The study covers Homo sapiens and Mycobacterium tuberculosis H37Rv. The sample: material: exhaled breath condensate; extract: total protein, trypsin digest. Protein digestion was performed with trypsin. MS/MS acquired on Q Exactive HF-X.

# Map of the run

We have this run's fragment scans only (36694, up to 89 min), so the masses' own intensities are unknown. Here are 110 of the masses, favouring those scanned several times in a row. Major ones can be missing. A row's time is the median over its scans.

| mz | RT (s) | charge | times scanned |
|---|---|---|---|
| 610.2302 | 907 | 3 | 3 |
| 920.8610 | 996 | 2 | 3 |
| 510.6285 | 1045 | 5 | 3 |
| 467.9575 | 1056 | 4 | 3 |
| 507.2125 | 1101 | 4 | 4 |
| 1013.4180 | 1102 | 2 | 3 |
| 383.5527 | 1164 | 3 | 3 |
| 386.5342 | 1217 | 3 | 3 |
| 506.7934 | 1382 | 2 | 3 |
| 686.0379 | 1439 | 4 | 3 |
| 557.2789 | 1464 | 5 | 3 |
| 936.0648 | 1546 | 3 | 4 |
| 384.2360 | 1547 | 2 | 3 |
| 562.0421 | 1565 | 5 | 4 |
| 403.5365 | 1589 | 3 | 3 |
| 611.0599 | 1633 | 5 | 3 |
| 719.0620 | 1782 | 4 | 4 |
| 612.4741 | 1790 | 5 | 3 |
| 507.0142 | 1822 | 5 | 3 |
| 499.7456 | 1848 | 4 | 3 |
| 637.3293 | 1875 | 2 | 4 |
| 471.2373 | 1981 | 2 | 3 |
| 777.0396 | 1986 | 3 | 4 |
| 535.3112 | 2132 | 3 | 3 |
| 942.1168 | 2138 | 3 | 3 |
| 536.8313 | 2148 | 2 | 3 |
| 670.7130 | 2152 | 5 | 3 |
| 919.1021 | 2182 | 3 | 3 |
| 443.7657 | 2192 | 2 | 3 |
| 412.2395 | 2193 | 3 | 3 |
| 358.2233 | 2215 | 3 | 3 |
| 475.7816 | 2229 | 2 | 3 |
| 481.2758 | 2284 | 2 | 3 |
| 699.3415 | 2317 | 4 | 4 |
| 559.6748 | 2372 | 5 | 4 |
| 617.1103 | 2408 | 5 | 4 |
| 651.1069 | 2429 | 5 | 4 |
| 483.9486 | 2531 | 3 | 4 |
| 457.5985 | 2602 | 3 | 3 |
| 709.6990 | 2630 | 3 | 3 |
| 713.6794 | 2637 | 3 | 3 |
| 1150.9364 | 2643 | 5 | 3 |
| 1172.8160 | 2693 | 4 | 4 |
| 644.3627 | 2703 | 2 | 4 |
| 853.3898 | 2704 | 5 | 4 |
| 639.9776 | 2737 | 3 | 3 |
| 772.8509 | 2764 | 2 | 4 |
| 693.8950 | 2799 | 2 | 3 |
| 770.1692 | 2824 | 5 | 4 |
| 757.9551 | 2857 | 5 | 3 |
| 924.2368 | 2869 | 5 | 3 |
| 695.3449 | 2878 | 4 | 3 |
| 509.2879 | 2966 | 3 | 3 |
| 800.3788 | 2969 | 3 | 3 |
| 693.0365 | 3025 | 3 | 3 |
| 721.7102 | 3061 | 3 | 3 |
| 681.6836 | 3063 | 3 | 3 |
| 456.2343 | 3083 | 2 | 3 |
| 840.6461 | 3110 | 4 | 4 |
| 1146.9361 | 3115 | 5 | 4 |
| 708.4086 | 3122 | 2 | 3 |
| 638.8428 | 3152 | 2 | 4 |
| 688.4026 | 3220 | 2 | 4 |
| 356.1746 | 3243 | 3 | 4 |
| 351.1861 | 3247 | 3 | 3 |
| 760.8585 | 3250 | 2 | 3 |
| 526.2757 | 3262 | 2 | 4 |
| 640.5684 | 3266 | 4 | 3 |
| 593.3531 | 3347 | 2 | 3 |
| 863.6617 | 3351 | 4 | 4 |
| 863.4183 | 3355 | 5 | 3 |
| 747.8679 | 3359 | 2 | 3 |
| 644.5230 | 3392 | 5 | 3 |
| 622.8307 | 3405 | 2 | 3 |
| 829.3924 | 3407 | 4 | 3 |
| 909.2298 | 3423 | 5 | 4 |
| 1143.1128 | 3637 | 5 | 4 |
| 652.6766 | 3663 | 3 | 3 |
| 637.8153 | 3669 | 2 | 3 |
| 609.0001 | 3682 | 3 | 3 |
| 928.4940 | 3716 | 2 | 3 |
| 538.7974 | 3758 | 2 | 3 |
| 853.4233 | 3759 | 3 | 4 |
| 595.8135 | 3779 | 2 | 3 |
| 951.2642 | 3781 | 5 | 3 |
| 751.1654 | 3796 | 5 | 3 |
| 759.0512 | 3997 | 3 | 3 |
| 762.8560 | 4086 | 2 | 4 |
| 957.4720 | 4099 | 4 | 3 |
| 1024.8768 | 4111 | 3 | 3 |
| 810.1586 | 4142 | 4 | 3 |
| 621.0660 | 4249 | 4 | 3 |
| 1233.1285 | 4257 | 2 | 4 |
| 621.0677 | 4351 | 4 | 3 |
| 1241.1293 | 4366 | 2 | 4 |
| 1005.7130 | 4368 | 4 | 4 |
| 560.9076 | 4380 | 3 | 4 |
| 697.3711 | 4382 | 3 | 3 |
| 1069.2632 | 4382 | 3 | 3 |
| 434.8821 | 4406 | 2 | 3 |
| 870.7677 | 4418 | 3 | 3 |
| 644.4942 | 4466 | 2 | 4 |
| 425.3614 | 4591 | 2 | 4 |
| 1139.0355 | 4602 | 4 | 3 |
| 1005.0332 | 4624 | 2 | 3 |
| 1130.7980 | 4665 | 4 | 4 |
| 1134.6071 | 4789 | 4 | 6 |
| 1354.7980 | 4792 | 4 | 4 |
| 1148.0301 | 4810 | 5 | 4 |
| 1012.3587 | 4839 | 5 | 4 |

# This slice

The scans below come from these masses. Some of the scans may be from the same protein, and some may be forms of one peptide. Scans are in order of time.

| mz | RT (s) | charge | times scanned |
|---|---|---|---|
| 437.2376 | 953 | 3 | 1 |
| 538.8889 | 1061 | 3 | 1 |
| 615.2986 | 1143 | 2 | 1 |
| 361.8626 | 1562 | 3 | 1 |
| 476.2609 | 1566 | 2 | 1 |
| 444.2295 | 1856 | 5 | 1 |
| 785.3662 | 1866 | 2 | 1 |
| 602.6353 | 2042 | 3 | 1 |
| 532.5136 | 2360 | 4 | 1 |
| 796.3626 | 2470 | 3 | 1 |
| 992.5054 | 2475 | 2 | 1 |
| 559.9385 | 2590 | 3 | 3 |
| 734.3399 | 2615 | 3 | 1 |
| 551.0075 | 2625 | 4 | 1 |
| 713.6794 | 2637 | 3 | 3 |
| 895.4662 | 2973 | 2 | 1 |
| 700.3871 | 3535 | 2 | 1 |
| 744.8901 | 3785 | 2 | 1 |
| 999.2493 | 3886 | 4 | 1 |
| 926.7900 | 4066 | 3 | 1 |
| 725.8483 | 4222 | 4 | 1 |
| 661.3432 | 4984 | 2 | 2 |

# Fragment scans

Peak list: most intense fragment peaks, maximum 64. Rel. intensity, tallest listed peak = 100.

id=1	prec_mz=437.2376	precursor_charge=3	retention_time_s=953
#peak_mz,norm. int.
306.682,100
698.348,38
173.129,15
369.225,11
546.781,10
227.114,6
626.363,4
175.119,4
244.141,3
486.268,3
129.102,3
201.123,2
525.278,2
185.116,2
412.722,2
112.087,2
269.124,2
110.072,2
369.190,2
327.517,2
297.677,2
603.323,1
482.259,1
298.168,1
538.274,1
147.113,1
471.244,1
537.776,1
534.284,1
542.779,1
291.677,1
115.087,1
Leading candidate: SIERPDSRPPR
Confidence: secure
Protein: Complement C4-B (C4B, P0C0L5) (or a close relative)
Fragment matches: 175.119 (y1), 369.225 (y3), 185.116 (y3(2+)), 306.682 (y5(2+)), 412.722 (y7(2+)), 327.517 (y8(3+)), 201.123 (b2), 486.268 (b4), 698.348 (b6), 471.244 (b8(2+)), 297.677 (y5-H2O(2+)), 298.168 (y5-NH3(2+)), 482.259 (y8-NH3(2+)), 546.781 (y9-NH3(2+)), 603.323 (y10-NH3(2+)), 173.129 (a2), 244.141 (int(SR)), 369.190 (int(RPD)), 112.087 (immonium R-NH3)

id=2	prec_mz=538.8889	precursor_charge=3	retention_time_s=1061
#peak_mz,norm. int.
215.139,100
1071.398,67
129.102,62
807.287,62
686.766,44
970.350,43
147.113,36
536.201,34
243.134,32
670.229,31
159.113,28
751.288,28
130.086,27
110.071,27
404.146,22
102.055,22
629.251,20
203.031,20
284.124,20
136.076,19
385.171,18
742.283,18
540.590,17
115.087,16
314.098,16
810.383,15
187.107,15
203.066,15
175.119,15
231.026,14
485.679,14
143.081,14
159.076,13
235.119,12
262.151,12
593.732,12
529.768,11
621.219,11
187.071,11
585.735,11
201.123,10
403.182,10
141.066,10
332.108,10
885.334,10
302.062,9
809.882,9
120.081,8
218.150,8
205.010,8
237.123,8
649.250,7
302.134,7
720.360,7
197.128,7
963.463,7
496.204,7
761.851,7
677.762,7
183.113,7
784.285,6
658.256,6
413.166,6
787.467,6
Leading candidate: LEDSVTYHC[Glutathione]SR
Confidence: probable
Protein: Complement factor B (CFB, P00751)
Fragment matches: 175.119 (y1), 262.151 (y2), 670.229 (y3), 807.287 (y4), 404.146 (y4(2+)), 970.350 (y5), 485.679 (y5(2+)), 1071.398 (y6), 536.201 (y6(2+)), 585.735 (y7(2+)), 629.251 (y8(2+)), 686.766 (y9(2+)), 751.288 (y10(2+)), 243.134 (b2), 677.762 (y9-H2O(2+)), 742.283 (y10-H2O(2+)), 215.139 (a2), 159.113 (int(SV-CO)), 183.113 (int(VT-H2O)), 187.107 (int(SV)), 201.123 (int(VT)), 203.066 (int(DS)), 284.124 (int(DSV-H2O)), 302.134 (int(DSV)), 314.098 (int(EDS-H2O)), 332.108 (int(EDS)), 403.182 (int(DSVT)), 102.055 (immonium E), 110.071 (immonium H), 136.076 (immonium Y)

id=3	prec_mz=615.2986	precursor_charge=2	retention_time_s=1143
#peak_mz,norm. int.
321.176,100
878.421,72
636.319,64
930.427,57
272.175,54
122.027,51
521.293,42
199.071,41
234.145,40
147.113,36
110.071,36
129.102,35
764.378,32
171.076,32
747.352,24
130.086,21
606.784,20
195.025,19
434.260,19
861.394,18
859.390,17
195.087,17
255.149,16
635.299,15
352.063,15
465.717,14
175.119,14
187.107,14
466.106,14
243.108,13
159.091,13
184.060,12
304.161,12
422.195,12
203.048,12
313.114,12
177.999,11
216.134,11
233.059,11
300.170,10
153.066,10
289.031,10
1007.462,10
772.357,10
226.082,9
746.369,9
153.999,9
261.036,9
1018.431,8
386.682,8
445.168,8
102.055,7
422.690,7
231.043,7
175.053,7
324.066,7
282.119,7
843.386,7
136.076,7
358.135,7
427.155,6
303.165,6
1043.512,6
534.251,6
Leading candidate: WIASHTTEER
Confidence: secure
Protein: Complement C4-B (C4B, P0C0L5) (or a close relative)
Fragment matches: 175.119 (y1), 304.161 (y2), 534.251 (y4), 635.299 (y5), 772.357 (y6), 386.682 (y6(2+)), 859.390 (y7), 930.427 (y8), 465.717 (y8(2+)), 1043.512 (y9), 300.170 (b2), 272.175 (a2), 606.784 (precursor-NH3(2+)), 102.055 (immonium E), 110.071 (immonium H), 159.091 (immonium W)

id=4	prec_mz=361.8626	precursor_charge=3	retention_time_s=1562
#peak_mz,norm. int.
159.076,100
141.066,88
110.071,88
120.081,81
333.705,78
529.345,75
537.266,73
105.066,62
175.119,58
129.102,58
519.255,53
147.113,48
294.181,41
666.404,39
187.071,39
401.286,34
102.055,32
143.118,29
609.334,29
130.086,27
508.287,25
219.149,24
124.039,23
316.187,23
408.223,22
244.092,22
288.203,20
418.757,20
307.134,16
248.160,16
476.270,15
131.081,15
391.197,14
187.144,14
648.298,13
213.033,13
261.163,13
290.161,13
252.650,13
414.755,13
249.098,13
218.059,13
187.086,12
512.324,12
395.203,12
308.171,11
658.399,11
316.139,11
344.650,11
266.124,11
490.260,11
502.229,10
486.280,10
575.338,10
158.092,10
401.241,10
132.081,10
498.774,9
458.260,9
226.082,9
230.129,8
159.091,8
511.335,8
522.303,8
Leading candidate: SC[Carbamidomethyl]GLHQLLR
Confidence: secure
Protein: Complement C4-B (C4B, P0C0L5) (or a close relative)
Fragment matches: 175.119 (y1), 288.203 (y2), 401.286 (y3), 529.345 (y4), 666.404 (y5), 333.705 (y5(2+)), 418.757 (y7(2+)), 498.774 (y8(2+)), 158.092 (y1-NH3), 511.335 (y4-H2O), 512.324 (y4-NH3), 490.260 (y8-NH3(2+)), 308.171 (int(GLH)), 110.071 (immonium H)

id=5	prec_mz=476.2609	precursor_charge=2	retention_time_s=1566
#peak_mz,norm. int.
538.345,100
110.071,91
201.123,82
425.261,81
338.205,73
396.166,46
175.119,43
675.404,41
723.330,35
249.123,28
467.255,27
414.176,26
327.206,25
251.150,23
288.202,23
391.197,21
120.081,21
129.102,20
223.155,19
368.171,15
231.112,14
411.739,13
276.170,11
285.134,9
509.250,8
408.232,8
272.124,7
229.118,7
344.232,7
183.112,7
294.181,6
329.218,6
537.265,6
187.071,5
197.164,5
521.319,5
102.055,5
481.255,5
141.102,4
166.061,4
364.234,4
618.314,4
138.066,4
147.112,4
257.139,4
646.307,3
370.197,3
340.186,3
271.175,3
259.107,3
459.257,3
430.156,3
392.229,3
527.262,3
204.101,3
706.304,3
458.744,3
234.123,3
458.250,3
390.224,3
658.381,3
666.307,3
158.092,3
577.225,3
Leading candidate: EFHLHLR
Confidence: secure
Protein: Complement C4-B (C4B, P0C0L5) (or a close relative)
Fragment matches: 175.119 (y1), 288.202 (y2), 425.261 (y3), 538.345 (y4), 675.404 (y5), 338.205 (y5(2+)), 411.739 (y6(2+)), 414.176 (b3), 527.262 (b4), 158.092 (y1-NH3), 271.175 (y2-NH3), 408.232 (y3-NH3), 521.319 (y4-NH3), 658.381 (y5-NH3), 259.107 (b2-H2O), 396.166 (b3-H2O), 509.250 (b4-H2O), 646.307 (b5-H2O), 102.055 (a1), 249.123 (a2), 467.255 (precursor-H2O(2+)), 223.155 (int(HL-CO)), 251.150 (int(HL)), 257.139 (int(FH-CO)), 285.134 (int(FH)), 364.234 (int(LHL)), 110.071 (immonium H), 120.081 (immonium F)

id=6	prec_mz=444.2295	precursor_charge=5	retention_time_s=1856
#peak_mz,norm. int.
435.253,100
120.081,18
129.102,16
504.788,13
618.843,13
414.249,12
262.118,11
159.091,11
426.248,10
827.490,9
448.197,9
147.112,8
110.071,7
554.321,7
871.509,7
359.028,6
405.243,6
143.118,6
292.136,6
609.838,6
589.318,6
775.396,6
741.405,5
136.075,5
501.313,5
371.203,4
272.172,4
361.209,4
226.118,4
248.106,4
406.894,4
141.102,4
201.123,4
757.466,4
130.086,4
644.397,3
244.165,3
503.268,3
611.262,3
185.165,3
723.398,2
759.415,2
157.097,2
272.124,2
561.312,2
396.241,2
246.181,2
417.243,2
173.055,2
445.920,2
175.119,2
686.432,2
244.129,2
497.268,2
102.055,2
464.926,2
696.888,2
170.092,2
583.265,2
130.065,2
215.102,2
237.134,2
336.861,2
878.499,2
Leading candidate: FNWYVDGVEVHNAK[Carbamidomethyl]TKPR
Confidence: probable
Protein: Immunoglobulin gamma-1 heavy chain (P0DOX5) (or a close relative)
Fragment matches: 175.119 (y1), 272.172 (y2), 501.313 (y4), 686.432 (y5), 757.466 (y6), 871.509 (y7), 504.788 (y8(2+)), 336.861 (y8(3+)), 554.321 (y9(2+)), 618.843 (y10(2+)), 445.920 (y11(3+)), 696.888 (y12(2+)), 464.926 (y12(3+)), 503.268 (y13(3+)), 262.118 (b2), 448.197 (b3), 611.262 (b4), 609.838 (y10-H2O(2+)), 583.265 (a4), 272.124 (int(VDG)), 371.203 (int(NAK[Carbamidomethyl])), 102.055 (immonium E), 110.071 (immonium H), 120.081 (immonium F), 136.075 (immonium Y), 159.091 (immonium W)

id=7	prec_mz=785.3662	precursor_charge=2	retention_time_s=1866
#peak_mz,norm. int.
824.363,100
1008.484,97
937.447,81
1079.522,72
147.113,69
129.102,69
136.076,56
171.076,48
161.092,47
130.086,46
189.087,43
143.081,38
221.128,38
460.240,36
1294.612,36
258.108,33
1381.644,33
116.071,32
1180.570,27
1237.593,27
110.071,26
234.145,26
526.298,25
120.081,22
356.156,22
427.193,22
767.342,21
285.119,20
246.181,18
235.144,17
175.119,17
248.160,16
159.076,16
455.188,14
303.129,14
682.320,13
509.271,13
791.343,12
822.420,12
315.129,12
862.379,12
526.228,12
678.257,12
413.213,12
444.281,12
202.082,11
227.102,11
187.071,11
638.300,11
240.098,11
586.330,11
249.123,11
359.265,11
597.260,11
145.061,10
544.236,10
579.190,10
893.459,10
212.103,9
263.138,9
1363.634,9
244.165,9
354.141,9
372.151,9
Leading candidate: STSGGTAALGC[Glutathione]LVK
Confidence: probable
Protein: Immunoglobulin gamma-1 heavy chain (P0DOX5) (or a close relative)
Fragment matches: 147.113 (y1), 246.181 (y2), 359.265 (y3), 767.342 (y4), 824.363 (y5), 937.447 (y6), 1008.484 (y7), 1079.522 (y8), 1180.570 (y9), 1237.593 (y10), 1294.612 (y11), 1381.644 (y12), 189.087 (b2), 129.102 (y1-H2O), 130.086 (y1-NH3), 1363.634 (y12-H2O), 682.320 (y12-H2O(2+)), 171.076 (b2-H2O), 258.108 (b3-H2O), 315.129 (b4-H2O), 372.151 (b5-H2O), 544.236 (b7-H2O), 161.092 (a2), 143.081 (int(AA)), 145.061 (int(SG)), 159.076 (int(GT)), 202.082 (int(SGG)), 303.129 (int(TSGG)), 579.190 (int(LGC[Glutathione])), 678.257 (int(GC[Glutathione]LV))

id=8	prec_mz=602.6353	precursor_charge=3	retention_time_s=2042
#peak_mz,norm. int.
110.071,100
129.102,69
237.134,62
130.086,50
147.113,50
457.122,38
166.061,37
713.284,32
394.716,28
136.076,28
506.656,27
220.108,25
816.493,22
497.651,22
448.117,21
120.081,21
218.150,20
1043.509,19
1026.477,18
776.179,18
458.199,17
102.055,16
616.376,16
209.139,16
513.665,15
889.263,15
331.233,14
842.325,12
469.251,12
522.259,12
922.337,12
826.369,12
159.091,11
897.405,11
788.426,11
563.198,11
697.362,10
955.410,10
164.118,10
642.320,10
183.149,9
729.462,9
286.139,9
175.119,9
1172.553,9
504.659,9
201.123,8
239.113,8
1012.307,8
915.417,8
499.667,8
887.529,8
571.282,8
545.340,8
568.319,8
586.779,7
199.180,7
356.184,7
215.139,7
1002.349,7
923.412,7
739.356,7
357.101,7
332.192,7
Leading candidate: KFNWYVDGVEVHNAK
Confidence: secure
Protein: Immunoglobulin gamma-1 heavy chain (P0DOX5) (or a close relative)
Fragment matches: 147.113 (y1), 218.150 (y2), 332.192 (y3), 469.251 (y4), 568.319 (y5), 697.362 (y6), 739.356 (b5), 129.102 (y1-H2O), 130.086 (y1-NH3), 201.123 (y2-NH3), 286.139 (int(GVE)), 102.055 (immonium E), 110.071 (immonium H), 120.081 (immonium F), 136.076 (immonium Y), 159.091 (immonium W)

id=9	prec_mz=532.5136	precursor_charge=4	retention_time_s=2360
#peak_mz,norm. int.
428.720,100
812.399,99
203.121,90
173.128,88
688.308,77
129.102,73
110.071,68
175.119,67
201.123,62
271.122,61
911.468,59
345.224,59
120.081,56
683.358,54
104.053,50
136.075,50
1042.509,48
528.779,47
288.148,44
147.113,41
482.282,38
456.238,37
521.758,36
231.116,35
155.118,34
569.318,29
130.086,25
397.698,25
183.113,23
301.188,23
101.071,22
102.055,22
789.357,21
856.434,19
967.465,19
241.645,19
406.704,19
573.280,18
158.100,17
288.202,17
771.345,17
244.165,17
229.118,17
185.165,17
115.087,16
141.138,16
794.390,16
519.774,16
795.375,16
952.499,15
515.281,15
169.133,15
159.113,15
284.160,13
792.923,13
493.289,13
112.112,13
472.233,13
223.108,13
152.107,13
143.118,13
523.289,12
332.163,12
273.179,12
Leading candidate: unassigned

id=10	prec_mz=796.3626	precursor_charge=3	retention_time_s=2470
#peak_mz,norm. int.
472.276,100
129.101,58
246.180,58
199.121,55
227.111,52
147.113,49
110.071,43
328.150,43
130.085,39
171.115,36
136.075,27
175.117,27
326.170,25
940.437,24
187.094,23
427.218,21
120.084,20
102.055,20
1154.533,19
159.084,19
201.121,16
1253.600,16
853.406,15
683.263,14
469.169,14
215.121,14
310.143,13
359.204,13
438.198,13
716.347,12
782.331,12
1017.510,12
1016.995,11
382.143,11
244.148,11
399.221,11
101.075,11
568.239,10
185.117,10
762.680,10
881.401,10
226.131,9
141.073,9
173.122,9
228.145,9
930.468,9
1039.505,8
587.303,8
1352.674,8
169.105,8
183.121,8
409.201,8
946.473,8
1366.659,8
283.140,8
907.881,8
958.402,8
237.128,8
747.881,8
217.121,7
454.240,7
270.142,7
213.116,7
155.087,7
Leading candidate: TPEVTC[Glutathione]VVVDVSHEDPEVK
Confidence: probable
Protein: Immunoglobulin gamma-1 heavy chain (P0DOX5) (or a close relative)
Fragment matches: 147.113 (y1), 246.180 (y2), 472.276 (y4), 587.303 (y5), 716.347 (y6), 853.406 (y7), 940.437 (y8), 1039.505 (y9), 1154.533 (y10), 1253.600 (y11), 1352.674 (y12), 762.680 (y18(3+)), 328.150 (b3), 427.218 (b4), 958.402 (b15(2+)), 129.101 (y1-H2O), 130.085 (y1-NH3), 310.143 (b3-H2O), 171.115 (a2), 399.221 (a4), 201.121 (int(VT)), 326.170 (int(PEV)), 469.169 (int(SHED)), 102.055 (immonium E), 110.071 (immonium H)

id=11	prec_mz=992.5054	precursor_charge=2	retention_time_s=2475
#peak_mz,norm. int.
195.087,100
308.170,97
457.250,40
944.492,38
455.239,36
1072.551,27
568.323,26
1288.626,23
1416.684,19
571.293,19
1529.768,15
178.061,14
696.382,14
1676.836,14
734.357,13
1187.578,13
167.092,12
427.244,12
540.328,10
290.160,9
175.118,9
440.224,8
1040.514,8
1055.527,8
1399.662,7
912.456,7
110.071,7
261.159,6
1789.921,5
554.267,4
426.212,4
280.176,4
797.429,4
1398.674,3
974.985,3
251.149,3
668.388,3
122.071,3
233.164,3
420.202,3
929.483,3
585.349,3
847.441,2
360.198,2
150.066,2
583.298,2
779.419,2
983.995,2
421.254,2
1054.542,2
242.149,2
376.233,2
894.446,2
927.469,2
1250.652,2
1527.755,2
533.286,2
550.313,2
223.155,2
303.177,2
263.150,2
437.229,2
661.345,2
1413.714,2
Leading candidate: GHLFLQTDQPIYNPGQR
Confidence: secure
Protein: Complement C4-B (C4B, P0C0L5) (or a close relative)
Fragment matches: 175.118 (y1), 303.177 (y2), 360.198 (y3), 457.250 (y4), 571.293 (y5), 734.357 (y6), 847.441 (y7), 944.492 (y8), 1072.551 (y9), 1187.578 (y10), 1288.626 (y11), 1416.684 (y12), 1529.768 (y13), 1676.836 (y14), 1789.921 (y15), 195.087 (b2), 308.170 (b3), 455.239 (b4), 568.323 (b5), 696.382 (b6), 797.429 (b7), 912.456 (b8), 1040.514 (b9), 1250.652 (b11), 1413.714 (b12), 1527.755 (b13), 440.224 (y4-NH3), 554.267 (y5-NH3), 927.469 (y8-NH3), 1055.527 (y9-NH3), 1398.674 (y12-H2O), 1399.662 (y12-NH3), 290.160 (b3-H2O), 437.229 (b4-H2O), 550.313 (b5-H2O), 779.419 (b7-H2O), 894.446 (b8-H2O), 167.092 (a2), 280.176 (a3), 427.244 (a4), 540.328 (a5), 668.388 (a6), 983.995 (precursor-NH3(2+)), 223.155 (int(HL-CO)), 233.164 (int(LF-CO)), 242.149 (int(LQ)), 251.149 (int(HL)), 261.159 (int(LF)), 110.071 (immonium H)

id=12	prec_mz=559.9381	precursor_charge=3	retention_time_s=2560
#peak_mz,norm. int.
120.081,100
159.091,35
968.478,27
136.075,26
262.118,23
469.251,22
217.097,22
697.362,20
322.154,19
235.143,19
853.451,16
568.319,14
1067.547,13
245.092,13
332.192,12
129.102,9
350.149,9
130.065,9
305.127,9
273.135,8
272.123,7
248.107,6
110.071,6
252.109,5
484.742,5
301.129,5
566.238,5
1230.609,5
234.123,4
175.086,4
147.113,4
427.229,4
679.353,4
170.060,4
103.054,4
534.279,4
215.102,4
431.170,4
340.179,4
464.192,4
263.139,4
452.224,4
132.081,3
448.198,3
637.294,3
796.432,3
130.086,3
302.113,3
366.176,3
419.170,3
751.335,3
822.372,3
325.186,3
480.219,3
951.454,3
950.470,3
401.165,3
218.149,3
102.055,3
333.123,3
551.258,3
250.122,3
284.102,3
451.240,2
Against scan 8, the neutral mass is about 128.09 Da lighter. Shared peaks include scan 8's y1, y2, y3, y4, y5 and y6.
Leading candidate: FNWYVDGVEVHNAK
Confidence: secure
Protein: Immunoglobulin gamma-1 heavy chain (P0DOX5) (or a close relative)
Fragment matches: 147.113 (y1), 218.149 (y2), 332.192 (y3), 469.251 (y4), 568.319 (y5), 697.362 (y6), 796.432 (y7), 853.451 (y8), 427.229 (y8(2+)), 968.478 (y9), 484.742 (y9(2+)), 1067.547 (y10), 534.279 (y10(2+)), 1230.609 (y11), 262.118 (b2), 448.198 (b3), 129.102 (y1-H2O), 130.086 (y1-NH3), 451.240 (y4-H2O), 452.224 (y4-NH3), 679.353 (y6-H2O), 340.179 (y6-H2O(2+)), 950.470 (y9-H2O), 951.454 (y9-NH3), 245.092 (b2-NH3), 431.170 (b3-NH3), 234.123 (a2), 215.102 (int(VD)), 235.143 (int(YV-CO)), 252.109 (int(HN)), 263.139 (int(YV)), 272.123 (int(VDG)), 273.135 (int(NW-CO)), 301.129 (int(NW)), 322.154 (int(WY-CO)), 350.149 (int(WY)), 366.176 (int(EVH)), 401.165 (int(DGVE)), 464.192 (int(NWY)), 480.219 (int(EVHN)), 102.055 (immonium E), 110.071 (immonium H), 120.081 (immonium F), 136.075 (immonium Y), 159.091 (immonium W)

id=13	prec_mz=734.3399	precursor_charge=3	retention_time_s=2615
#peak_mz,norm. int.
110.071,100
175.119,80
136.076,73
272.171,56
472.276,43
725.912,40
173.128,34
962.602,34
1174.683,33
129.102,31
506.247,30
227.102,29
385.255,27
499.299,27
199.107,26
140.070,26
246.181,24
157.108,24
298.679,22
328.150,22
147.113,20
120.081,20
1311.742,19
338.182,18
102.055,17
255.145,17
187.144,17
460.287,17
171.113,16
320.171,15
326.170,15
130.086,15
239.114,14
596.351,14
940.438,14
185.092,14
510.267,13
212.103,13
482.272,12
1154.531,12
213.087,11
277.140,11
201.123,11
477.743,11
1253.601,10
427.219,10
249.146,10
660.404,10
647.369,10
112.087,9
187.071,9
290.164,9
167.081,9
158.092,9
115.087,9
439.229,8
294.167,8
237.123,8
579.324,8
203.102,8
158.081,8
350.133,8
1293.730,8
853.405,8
Relative to scan 10, this peptide measures about 186.07 Da lighter. Recurring here: scan 10's b4, y1, y2, y4, y7, y8, y10 and y11.
Leading candidate: TPEVTC[Cysteinyl]VVVDVSHEDPEVK
Confidence: probable
Protein: Immunoglobulin gamma-1 heavy chain (P0DOX5) (or a close relative)
Fragment matches: 147.113 (y1), 246.181 (y2), 472.276 (y4), 853.405 (y7), 940.438 (y8), 1154.531 (y10), 1253.601 (y11), 199.107 (b2), 328.150 (b3), 427.219 (b4), 129.102 (y1-H2O), 130.086 (y1-NH3), 171.113 (a2), 326.170 (int(PEV)), 102.055 (immonium E), 110.071 (immonium H)

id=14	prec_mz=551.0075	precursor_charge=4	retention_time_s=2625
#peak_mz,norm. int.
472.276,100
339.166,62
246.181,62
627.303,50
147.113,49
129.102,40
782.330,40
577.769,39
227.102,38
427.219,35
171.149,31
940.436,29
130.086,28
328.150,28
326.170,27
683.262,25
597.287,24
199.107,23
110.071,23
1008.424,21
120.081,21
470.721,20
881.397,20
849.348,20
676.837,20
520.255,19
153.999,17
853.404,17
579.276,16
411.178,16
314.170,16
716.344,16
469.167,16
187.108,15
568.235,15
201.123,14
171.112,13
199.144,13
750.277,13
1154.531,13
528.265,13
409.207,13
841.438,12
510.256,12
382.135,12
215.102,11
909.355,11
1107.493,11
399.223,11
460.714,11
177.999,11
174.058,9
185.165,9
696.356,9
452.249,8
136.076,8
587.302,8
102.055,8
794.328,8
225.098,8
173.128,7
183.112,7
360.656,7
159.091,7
The same neutral mass as scan 13, in a different charge state and at about the same time. The peaks in common include scan 13's b3, b4, y1, y2, y4, y7, y8 and y10.
Leading candidate: TPEVTC[Cysteinyl]VVVDVSHEDPEVK
Confidence: probable
Protein: Immunoglobulin gamma-1 heavy chain (P0DOX5) (or a close relative)
Fragment matches: 147.113 (y1), 246.181 (y2), 472.276 (y4), 587.302 (y5), 716.344 (y6), 853.404 (y7), 940.436 (y8), 470.721 (y8(2+)), 520.255 (y9(2+)), 1154.531 (y10), 577.769 (y10(2+)), 627.303 (y11(2+)), 676.837 (y12(2+)), 199.107 (b2), 328.150 (b3), 427.219 (b4), 528.265 (b5), 750.277 (b6), 849.348 (b7), 129.102 (y1-H2O), 130.086 (y1-NH3), 409.207 (b4-H2O), 510.256 (b5-H2O), 171.112 (a2), 399.223 (a4), 171.149 (int(VV-CO)), 173.128 (int(VT-CO)), 183.112 (int(VT-H2O)), 187.108 (int(VS)), 199.144 (int(VV)), 201.123 (int(VT)), 215.102 (int(VD)), 225.098 (int(SH)), 227.102 (int(PE)), 314.170 (int(VVD)), 326.170 (int(PEV)), 382.135 (int(HED)), 469.167 (int(SHED)), 102.055 (immonium E), 110.071 (immonium H)

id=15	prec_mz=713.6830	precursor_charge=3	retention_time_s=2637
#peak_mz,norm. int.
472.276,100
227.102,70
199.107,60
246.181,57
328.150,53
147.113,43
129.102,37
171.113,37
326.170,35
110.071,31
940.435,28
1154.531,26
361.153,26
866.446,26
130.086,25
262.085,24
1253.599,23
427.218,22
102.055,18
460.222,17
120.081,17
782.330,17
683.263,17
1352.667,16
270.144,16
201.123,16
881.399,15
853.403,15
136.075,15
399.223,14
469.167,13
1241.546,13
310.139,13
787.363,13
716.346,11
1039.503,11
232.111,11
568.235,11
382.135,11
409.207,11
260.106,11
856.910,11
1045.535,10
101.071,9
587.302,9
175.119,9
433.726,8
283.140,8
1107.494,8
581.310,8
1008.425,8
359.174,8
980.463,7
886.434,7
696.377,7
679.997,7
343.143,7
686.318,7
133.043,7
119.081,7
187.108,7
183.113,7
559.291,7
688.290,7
Against scan 13, this peptide measures about 61.97 Da lighter. Shared peaks include that scan's b4, y1, y2, y4, y7, y8, y10 and y11.
Leading candidate: TPEVTC[Carbamidomethyl]VVVDVSHEDPEVK
Confidence: secure
Protein: Immunoglobulin gamma-1 heavy chain (P0DOX5) (or a close relative)
Fragment matches: 147.113 (y1), 246.181 (y2), 472.276 (y4), 587.302 (y5), 716.346 (y6), 853.403 (y7), 940.435 (y8), 1039.503 (y9), 1154.531 (y10), 1253.599 (y11), 1352.667 (y12), 856.910 (y15(2+)), 679.997 (y18(3+)), 199.107 (b2), 328.150 (b3), 427.218 (b4), 688.290 (b6), 787.363 (b7), 886.434 (b8), 129.102 (y1-H2O), 130.086 (y1-NH3), 310.139 (b3-H2O), 409.207 (b4-H2O), 171.113 (a2), 399.223 (a4), 183.113 (int(VT-H2O)), 187.108 (int(VS)), 201.123 (int(VT)), 227.102 (int(PE)), 232.111 (int(C[Carbamidomethyl]V-CO)), 260.106 (int(C[Carbamidomethyl]V)), 262.085 (int(TC[Carbamidomethyl])), 326.170 (int(PEV)), 343.143 (int(VTC[Carbamidomethyl]-H2O)), 359.174 (int(C[Carbamidomethyl]VV)), 361.153 (int(VTC[Carbamidomethyl])), 382.135 (int(HED)), 460.222 (int(VTC[Carbamidomethyl]V)), 469.167 (int(SHED)), 686.318 (int(PEVTC[Carbamidomethyl]V)), 102.055 (immonium E), 110.071 (immonium H), 133.043 (immonium C(cam))

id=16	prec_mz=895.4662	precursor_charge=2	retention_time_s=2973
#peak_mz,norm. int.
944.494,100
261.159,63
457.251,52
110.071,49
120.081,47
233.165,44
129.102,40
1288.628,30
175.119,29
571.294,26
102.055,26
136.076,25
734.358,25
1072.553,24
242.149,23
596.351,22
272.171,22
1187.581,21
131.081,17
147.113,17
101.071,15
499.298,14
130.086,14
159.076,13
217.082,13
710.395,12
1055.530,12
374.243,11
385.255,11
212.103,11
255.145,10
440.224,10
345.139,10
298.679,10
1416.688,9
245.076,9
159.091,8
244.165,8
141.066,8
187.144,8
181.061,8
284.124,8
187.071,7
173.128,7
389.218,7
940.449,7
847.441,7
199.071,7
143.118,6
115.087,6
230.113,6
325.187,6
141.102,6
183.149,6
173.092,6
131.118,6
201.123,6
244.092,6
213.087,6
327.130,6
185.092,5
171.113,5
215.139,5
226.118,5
Relative to scan 11, the neutral mass is about 194.08 Da lighter. The peaks in common include scan 11's y5, y6, y7, y8, y9, y10, y11 and y12. Moved by the same mass: scan 11's b4 to 261.159 (b2 here), b5 to 374.243 (b3 here).
Leading candidate: LFLQTDQPIYNPGQR
Confidence: secure
Protein: Complement C4-B (C4B, P0C0L5) (or a close relative)
Fragment matches: 175.119 (y1), 457.251 (y4), 571.294 (y5), 734.358 (y6), 847.441 (y7), 944.494 (y8), 1072.553 (y9), 1187.581 (y10), 1288.628 (y11), 1416.688 (y12), 261.159 (b2), 374.243 (b3), 440.224 (y4-NH3), 1055.530 (y9-NH3), 233.165 (a2), 199.071 (int(TD-H2O)), 212.103 (int(NP)), 217.082 (int(TD)), 226.118 (int(QP)), 230.113 (int(QT)), 242.149 (int(LQ)), 244.092 (int(DQ)), 327.130 (int(QTD-H2O)), 345.139 (int(QTD)), 389.218 (int(FLQ)), 101.071 (immonium Q), 120.081 (immonium F), 136.076 (immonium Y)

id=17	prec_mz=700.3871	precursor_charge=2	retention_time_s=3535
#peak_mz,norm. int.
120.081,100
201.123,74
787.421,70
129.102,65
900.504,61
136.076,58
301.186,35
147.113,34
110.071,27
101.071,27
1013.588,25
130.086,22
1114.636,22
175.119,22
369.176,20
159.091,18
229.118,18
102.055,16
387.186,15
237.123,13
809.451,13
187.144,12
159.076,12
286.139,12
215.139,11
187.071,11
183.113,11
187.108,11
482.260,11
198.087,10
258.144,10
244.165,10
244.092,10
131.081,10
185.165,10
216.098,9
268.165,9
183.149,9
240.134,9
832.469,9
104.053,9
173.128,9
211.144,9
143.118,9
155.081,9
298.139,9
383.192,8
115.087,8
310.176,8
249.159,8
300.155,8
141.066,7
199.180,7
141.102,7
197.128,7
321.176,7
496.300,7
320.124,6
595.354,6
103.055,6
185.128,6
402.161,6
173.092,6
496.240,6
Leading candidate: ADVTLLSGFHALR
Confidence: secure
Protein: Complement C4-B (C4B, P0C0L5) (or a close relative)
Fragment matches: 175.119 (y1), 496.300 (y4), 787.421 (y7), 900.504 (y8), 1013.588 (y9), 1114.636 (y10), 187.071 (b2), 286.139 (b3), 387.186 (b4), 369.176 (b4-H2O), 482.260 (b5-H2O), 159.076 (a2), 258.144 (a3), 110.071 (immonium H), 120.081 (immonium F)

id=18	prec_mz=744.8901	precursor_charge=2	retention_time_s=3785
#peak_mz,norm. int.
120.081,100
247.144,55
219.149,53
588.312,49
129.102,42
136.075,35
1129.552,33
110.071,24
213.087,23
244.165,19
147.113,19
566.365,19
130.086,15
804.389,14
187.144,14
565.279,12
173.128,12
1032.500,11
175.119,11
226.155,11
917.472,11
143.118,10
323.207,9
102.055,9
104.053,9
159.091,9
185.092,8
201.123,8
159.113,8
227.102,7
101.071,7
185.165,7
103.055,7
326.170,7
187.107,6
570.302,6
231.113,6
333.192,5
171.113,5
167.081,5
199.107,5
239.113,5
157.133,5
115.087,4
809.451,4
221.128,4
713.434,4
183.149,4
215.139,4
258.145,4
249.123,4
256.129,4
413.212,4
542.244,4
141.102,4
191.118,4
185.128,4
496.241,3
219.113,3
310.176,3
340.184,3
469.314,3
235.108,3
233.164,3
Leading candidate: FVIPDISEPGTWK
Confidence: secure
Protein: Complement C4-B (C4B, P0C0L5) (or a close relative)
Fragment matches: 147.113 (y1), 333.192 (y2), 588.312 (y5), 804.389 (y7), 917.472 (y8), 1032.500 (y9), 1129.552 (y10), 565.279 (y10(2+)), 247.144 (b2), 129.102 (y1-H2O), 130.086 (y1-NH3), 570.302 (y5-H2O), 219.149 (a2), 173.128 (int(IS-CO)), 185.092 (int(PD-CO)), 199.107 (int(EP-CO)), 201.123 (int(IS)), 213.087 (int(PD)), 227.102 (int(EP)), 256.129 (int(PGT)), 326.170 (int(IPD)), 542.244 (int(PDISE)), 102.055 (immonium E), 120.081 (immonium F), 159.091 (immonium W)

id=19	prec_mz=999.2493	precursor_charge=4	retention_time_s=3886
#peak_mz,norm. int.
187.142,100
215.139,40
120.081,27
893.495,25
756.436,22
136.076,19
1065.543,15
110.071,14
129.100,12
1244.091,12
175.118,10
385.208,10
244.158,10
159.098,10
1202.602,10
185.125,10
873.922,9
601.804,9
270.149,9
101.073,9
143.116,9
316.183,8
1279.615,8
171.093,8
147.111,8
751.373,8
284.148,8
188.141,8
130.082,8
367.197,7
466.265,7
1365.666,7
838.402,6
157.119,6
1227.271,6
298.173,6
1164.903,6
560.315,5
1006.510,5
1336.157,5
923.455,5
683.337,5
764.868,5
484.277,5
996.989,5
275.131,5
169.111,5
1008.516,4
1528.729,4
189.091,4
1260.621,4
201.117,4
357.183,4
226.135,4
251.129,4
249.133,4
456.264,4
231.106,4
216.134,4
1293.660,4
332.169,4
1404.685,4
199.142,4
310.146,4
Leading candidate: TLTSVSVFVDHHLAPSFYFVAFYYHGDHPVANSLR
Confidence: secure
Protein: Complement C4-B (C4B, P0C0L5) (or a close relative)
Fragment matches: 175.118 (y1), 560.315 (y5), 756.436 (y7), 893.495 (y8), 1008.516 (y9), 1065.543 (y10), 1202.602 (y11), 601.804 (y11(2+)), 1365.666 (y12), 683.337 (y12(2+)), 1528.729 (y13), 764.868 (y13(2+)), 838.402 (y14(2+)), 873.922 (y15(2+)), 923.455 (y16(2+)), 996.989 (y17(2+)), 1244.091 (y21(2+)), 1279.615 (y22(2+)), 1336.157 (y23(2+)), 1404.685 (y24(2+)), 1164.903 (y30(3+)), 1260.621 (y33(3+)), 215.139 (b2), 298.173 (b3-H2O), 385.208 (b4-H2O), 484.277 (b5-H2O), 187.142 (a2), 110.071 (immonium H), 120.081 (immonium F), 136.076 (immonium Y)

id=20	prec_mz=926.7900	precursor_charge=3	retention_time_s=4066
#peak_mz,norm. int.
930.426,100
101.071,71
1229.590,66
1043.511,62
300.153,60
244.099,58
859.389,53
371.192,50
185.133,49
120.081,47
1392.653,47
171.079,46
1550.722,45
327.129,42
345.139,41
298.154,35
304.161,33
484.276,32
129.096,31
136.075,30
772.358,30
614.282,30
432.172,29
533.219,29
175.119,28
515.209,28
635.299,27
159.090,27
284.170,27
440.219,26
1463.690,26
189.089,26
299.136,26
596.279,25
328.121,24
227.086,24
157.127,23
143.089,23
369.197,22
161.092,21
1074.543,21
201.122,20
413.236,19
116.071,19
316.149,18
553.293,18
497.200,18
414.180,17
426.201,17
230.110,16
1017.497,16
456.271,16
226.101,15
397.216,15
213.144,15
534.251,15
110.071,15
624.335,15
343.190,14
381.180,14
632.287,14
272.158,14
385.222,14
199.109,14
Against scan 3, this peptide measures about 1548.77 Da heavier. Recurring here: scan 3's y1, y2, y4, y5, y6, y7, y8 and y9.
Leading candidate: STQDTVIALDALSAYWIASHTTEER
Confidence: secure
Protein: Complement C4-B (C4B, P0C0L5) (or a close relative)
Fragment matches: 175.119 (y1), 304.161 (y2), 534.251 (y4), 635.299 (y5), 772.358 (y6), 859.389 (y7), 930.426 (y8), 1043.511 (y9), 1229.590 (y10), 1392.653 (y11), 1463.690 (y12), 1550.722 (y13), 1017.497 (y18(2+)), 189.089 (b2), 432.172 (b4), 533.219 (b5), 632.287 (b6), 171.079 (b2-H2O), 299.136 (b3-H2O), 515.209 (b5-H2O), 614.282 (b6-H2O), 161.092 (a2), 201.122 (int(TV)), 272.158 (int(ALS)), 300.153 (int(ALD)), 316.149 (int(DTV)), 327.129 (int(TQD-H2O)), 345.139 (int(TQD)), 371.192 (int(ALDA)), 413.236 (int(IALD)), 101.071 (immonium Q), 110.071 (immonium H), 136.075 (immonium Y), 159.090 (immonium W)

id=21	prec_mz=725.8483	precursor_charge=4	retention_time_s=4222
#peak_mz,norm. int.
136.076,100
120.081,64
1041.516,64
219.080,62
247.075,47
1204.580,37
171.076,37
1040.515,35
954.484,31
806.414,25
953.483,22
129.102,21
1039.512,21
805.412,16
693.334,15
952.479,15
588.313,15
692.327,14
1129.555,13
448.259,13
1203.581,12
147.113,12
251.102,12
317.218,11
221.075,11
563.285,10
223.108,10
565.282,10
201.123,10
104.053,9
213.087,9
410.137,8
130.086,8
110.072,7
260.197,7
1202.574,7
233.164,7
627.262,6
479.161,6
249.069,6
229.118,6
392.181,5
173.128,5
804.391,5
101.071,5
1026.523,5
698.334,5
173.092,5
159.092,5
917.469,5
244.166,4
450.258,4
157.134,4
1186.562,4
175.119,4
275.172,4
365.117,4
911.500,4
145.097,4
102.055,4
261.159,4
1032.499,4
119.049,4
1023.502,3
Against scan 18, this peptide measures about 1411.60 Da heavier. Recurring here: that scan's y1, y5, y7, y8, y9, y10 and y10(2+).
Leading candidate: EVYMPSSIFQDDFVIPDISEPGTWK
Confidence: probable
Protein: Complement C4-B (C4B, P0C0L5) (or a close relative)
Fragment matches: 147.113 (y1), 588.313 (y5), 804.391 (y7), 917.469 (y8), 1032.499 (y9), 1129.555 (y10), 565.282 (y10(2+)), 229.118 (b2), 392.181 (b3), 129.102 (y1-H2O), 130.086 (y1-NH3), 102.055 (a1), 201.123 (a2), 101.071 (immonium Q), 104.053 (immonium M), 120.081 (immonium F), 136.076 (immonium Y), 159.092 (immonium W)
Further peaks fit a co-eluting peptide: DMYSFLEDMGLK/2 at m/z 724.83, with 247.075 (b2), 260.197 (y2), 317.218 (y3), 410.137 (b3), 448.259 (y4), 563.285 (y5), 692.327 (y6), 805.412 (y7), 952.479 (y8), 1039.512 (y9), 1202.574 (y10)

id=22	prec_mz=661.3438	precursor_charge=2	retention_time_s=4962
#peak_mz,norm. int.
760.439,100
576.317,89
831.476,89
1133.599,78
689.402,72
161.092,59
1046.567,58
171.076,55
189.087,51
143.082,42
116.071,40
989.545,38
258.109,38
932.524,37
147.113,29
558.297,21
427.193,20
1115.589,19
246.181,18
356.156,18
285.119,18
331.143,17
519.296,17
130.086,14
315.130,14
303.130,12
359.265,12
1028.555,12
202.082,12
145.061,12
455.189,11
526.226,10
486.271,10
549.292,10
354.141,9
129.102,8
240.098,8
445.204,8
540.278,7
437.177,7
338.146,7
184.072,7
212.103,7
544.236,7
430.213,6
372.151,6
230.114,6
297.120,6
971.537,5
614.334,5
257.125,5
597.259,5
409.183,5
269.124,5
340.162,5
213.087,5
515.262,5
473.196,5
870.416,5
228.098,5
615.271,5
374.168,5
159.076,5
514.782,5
Against scan 7, this peptide measures about 248.04 Da lighter. The peaks in common include scan 7's b2, y1, y2 and y3. Shifted by that mass: that scan's y4 to 519.296, y5 to 576.317, y6 to 689.402, y7 to 760.439, y8 to 831.476.
Leading candidate: STSGGTAALGC[Carbamidomethyl]LVK
Confidence: secure
Protein: Immunoglobulin gamma-1 heavy chain (P0DOX5) (or a close relative)
Fragment matches: 147.113 (y1), 246.181 (y2), 359.265 (y3), 519.296 (y4), 576.317 (y5), 689.402 (y6), 760.439 (y7), 831.476 (y8), 932.524 (y9), 989.545 (y10), 1046.567 (y11), 1133.599 (y12), 189.087 (b2), 129.102 (y1-H2O), 130.086 (y1-NH3), 971.537 (y10-H2O), 486.271 (y10-H2O(2+)), 1028.555 (y11-H2O), 514.782 (y11-H2O(2+)), 1115.589 (y12-H2O), 558.297 (y12-H2O(2+)), 171.076 (b2-H2O), 258.109 (b3-H2O), 315.130 (b4-H2O), 372.151 (b5-H2O), 473.196 (b6-H2O), 544.236 (b7-H2O), 615.271 (b8-H2O), 161.092 (a2), 143.082 (int(AA)), 145.061 (int(SG)), 159.076 (int(GT)), 184.072 (int(SGG-H2O)), 202.082 (int(SGG)), 212.103 (int(GTA-H2O)), 230.114 (int(GTA)), 303.130 (int(TSGG)), 331.143 (int(LGC[Carbamidomethyl])), 430.213 (int(GC[Carbamidomethyl]LV))

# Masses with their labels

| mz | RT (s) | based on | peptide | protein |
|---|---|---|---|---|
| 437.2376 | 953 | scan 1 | SIERPDSRPPR | C4B (or a close relative) |
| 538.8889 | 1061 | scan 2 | LEDSVTYHC[Glutathione]SR | CFB |
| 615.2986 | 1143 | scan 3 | WIASHTTEER | C4B (or a close relative) |
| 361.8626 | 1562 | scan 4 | SC[Carbamidomethyl]GLHQLLR | C4B (or a close relative) |
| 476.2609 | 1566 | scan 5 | EFHLHLR | C4B (or a close relative) |
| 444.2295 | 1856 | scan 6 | FNWYVDGVEVHNAK[Carbamidomethyl]TKPR | Immunoglobulin gamma-1 heavy chain (P0DOX5) (or a close relative) |
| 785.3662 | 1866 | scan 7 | STSGGTAALGC[Glutathione]LVK | Immunoglobulin gamma-1 heavy chain (P0DOX5) (or a close relative) |
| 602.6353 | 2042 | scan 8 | KFNWYVDGVEVHNAK | Immunoglobulin gamma-1 heavy chain (P0DOX5) (or a close relative) |
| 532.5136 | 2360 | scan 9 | unlabelled | - |
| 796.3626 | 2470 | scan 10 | TPEVTC[Glutathione]VVVDVSHEDPEVK | Immunoglobulin gamma-1 heavy chain (P0DOX5) (or a close relative) |
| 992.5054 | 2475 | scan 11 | GHLFLQTDQPIYNPGQR | C4B (or a close relative) |
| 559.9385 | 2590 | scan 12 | FNWYVDGVEVHNAK | Immunoglobulin gamma-1 heavy chain (P0DOX5) (or a close relative) |
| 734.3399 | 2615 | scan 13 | TPEVTC[Cysteinyl]VVVDVSHEDPEVK | Immunoglobulin gamma-1 heavy chain (P0DOX5) (or a close relative) |
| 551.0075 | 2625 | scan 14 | TPEVTC[Cysteinyl]VVVDVSHEDPEVK | Immunoglobulin gamma-1 heavy chain (P0DOX5) (or a close relative) |
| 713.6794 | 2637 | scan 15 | TPEVTC[Carbamidomethyl]VVVDVSHEDPEVK | Immunoglobulin gamma-1 heavy chain (P0DOX5) (or a close relative) |
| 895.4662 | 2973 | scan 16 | LFLQTDQPIYNPGQR | C4B (or a close relative) |
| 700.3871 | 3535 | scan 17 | ADVTLLSGFHALR | C4B (or a close relative) |
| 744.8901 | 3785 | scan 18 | FVIPDISEPGTWK | C4B (or a close relative) |
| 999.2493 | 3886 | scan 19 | TLTSVSVFVDHHLAPSFYFVAFYYHGDHPVANSLR | C4B (or a close relative) |
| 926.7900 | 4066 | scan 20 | STQDTVIALDALSAYWIASHTTEER | C4B (or a close relative) |
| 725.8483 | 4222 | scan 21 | EVYMPSSIFQDDFVIPDISEPGTWK | C4B (or a close relative) |
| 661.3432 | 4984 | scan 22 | STSGGTAALGC[Carbamidomethyl]LVK | Immunoglobulin gamma-1 heavy chain (P0DOX5) (or a close relative) |

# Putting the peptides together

- Scans 1, 3, 4, 5, 11, 16, 17, 18, 19, 20 and 21: 11 peptides of Complement C4-B (C4B, P0C0L5). These scans cover residues 96-104, 139-155, 190-214, 474-484, 525-559, 832-838, 1301-1325 and 1486-1498 of its 1744 residues. Each could also come from a close relative.
- Scans 6, 7, 8, 10, 12, 13, 14, 15 and 22: 5 peptides of Immunoglobulin gamma-1 heavy chain (P0DOX5). These scans cover residues 136-149 and 258-294 of its 449 residues. Each could also come from a close relative.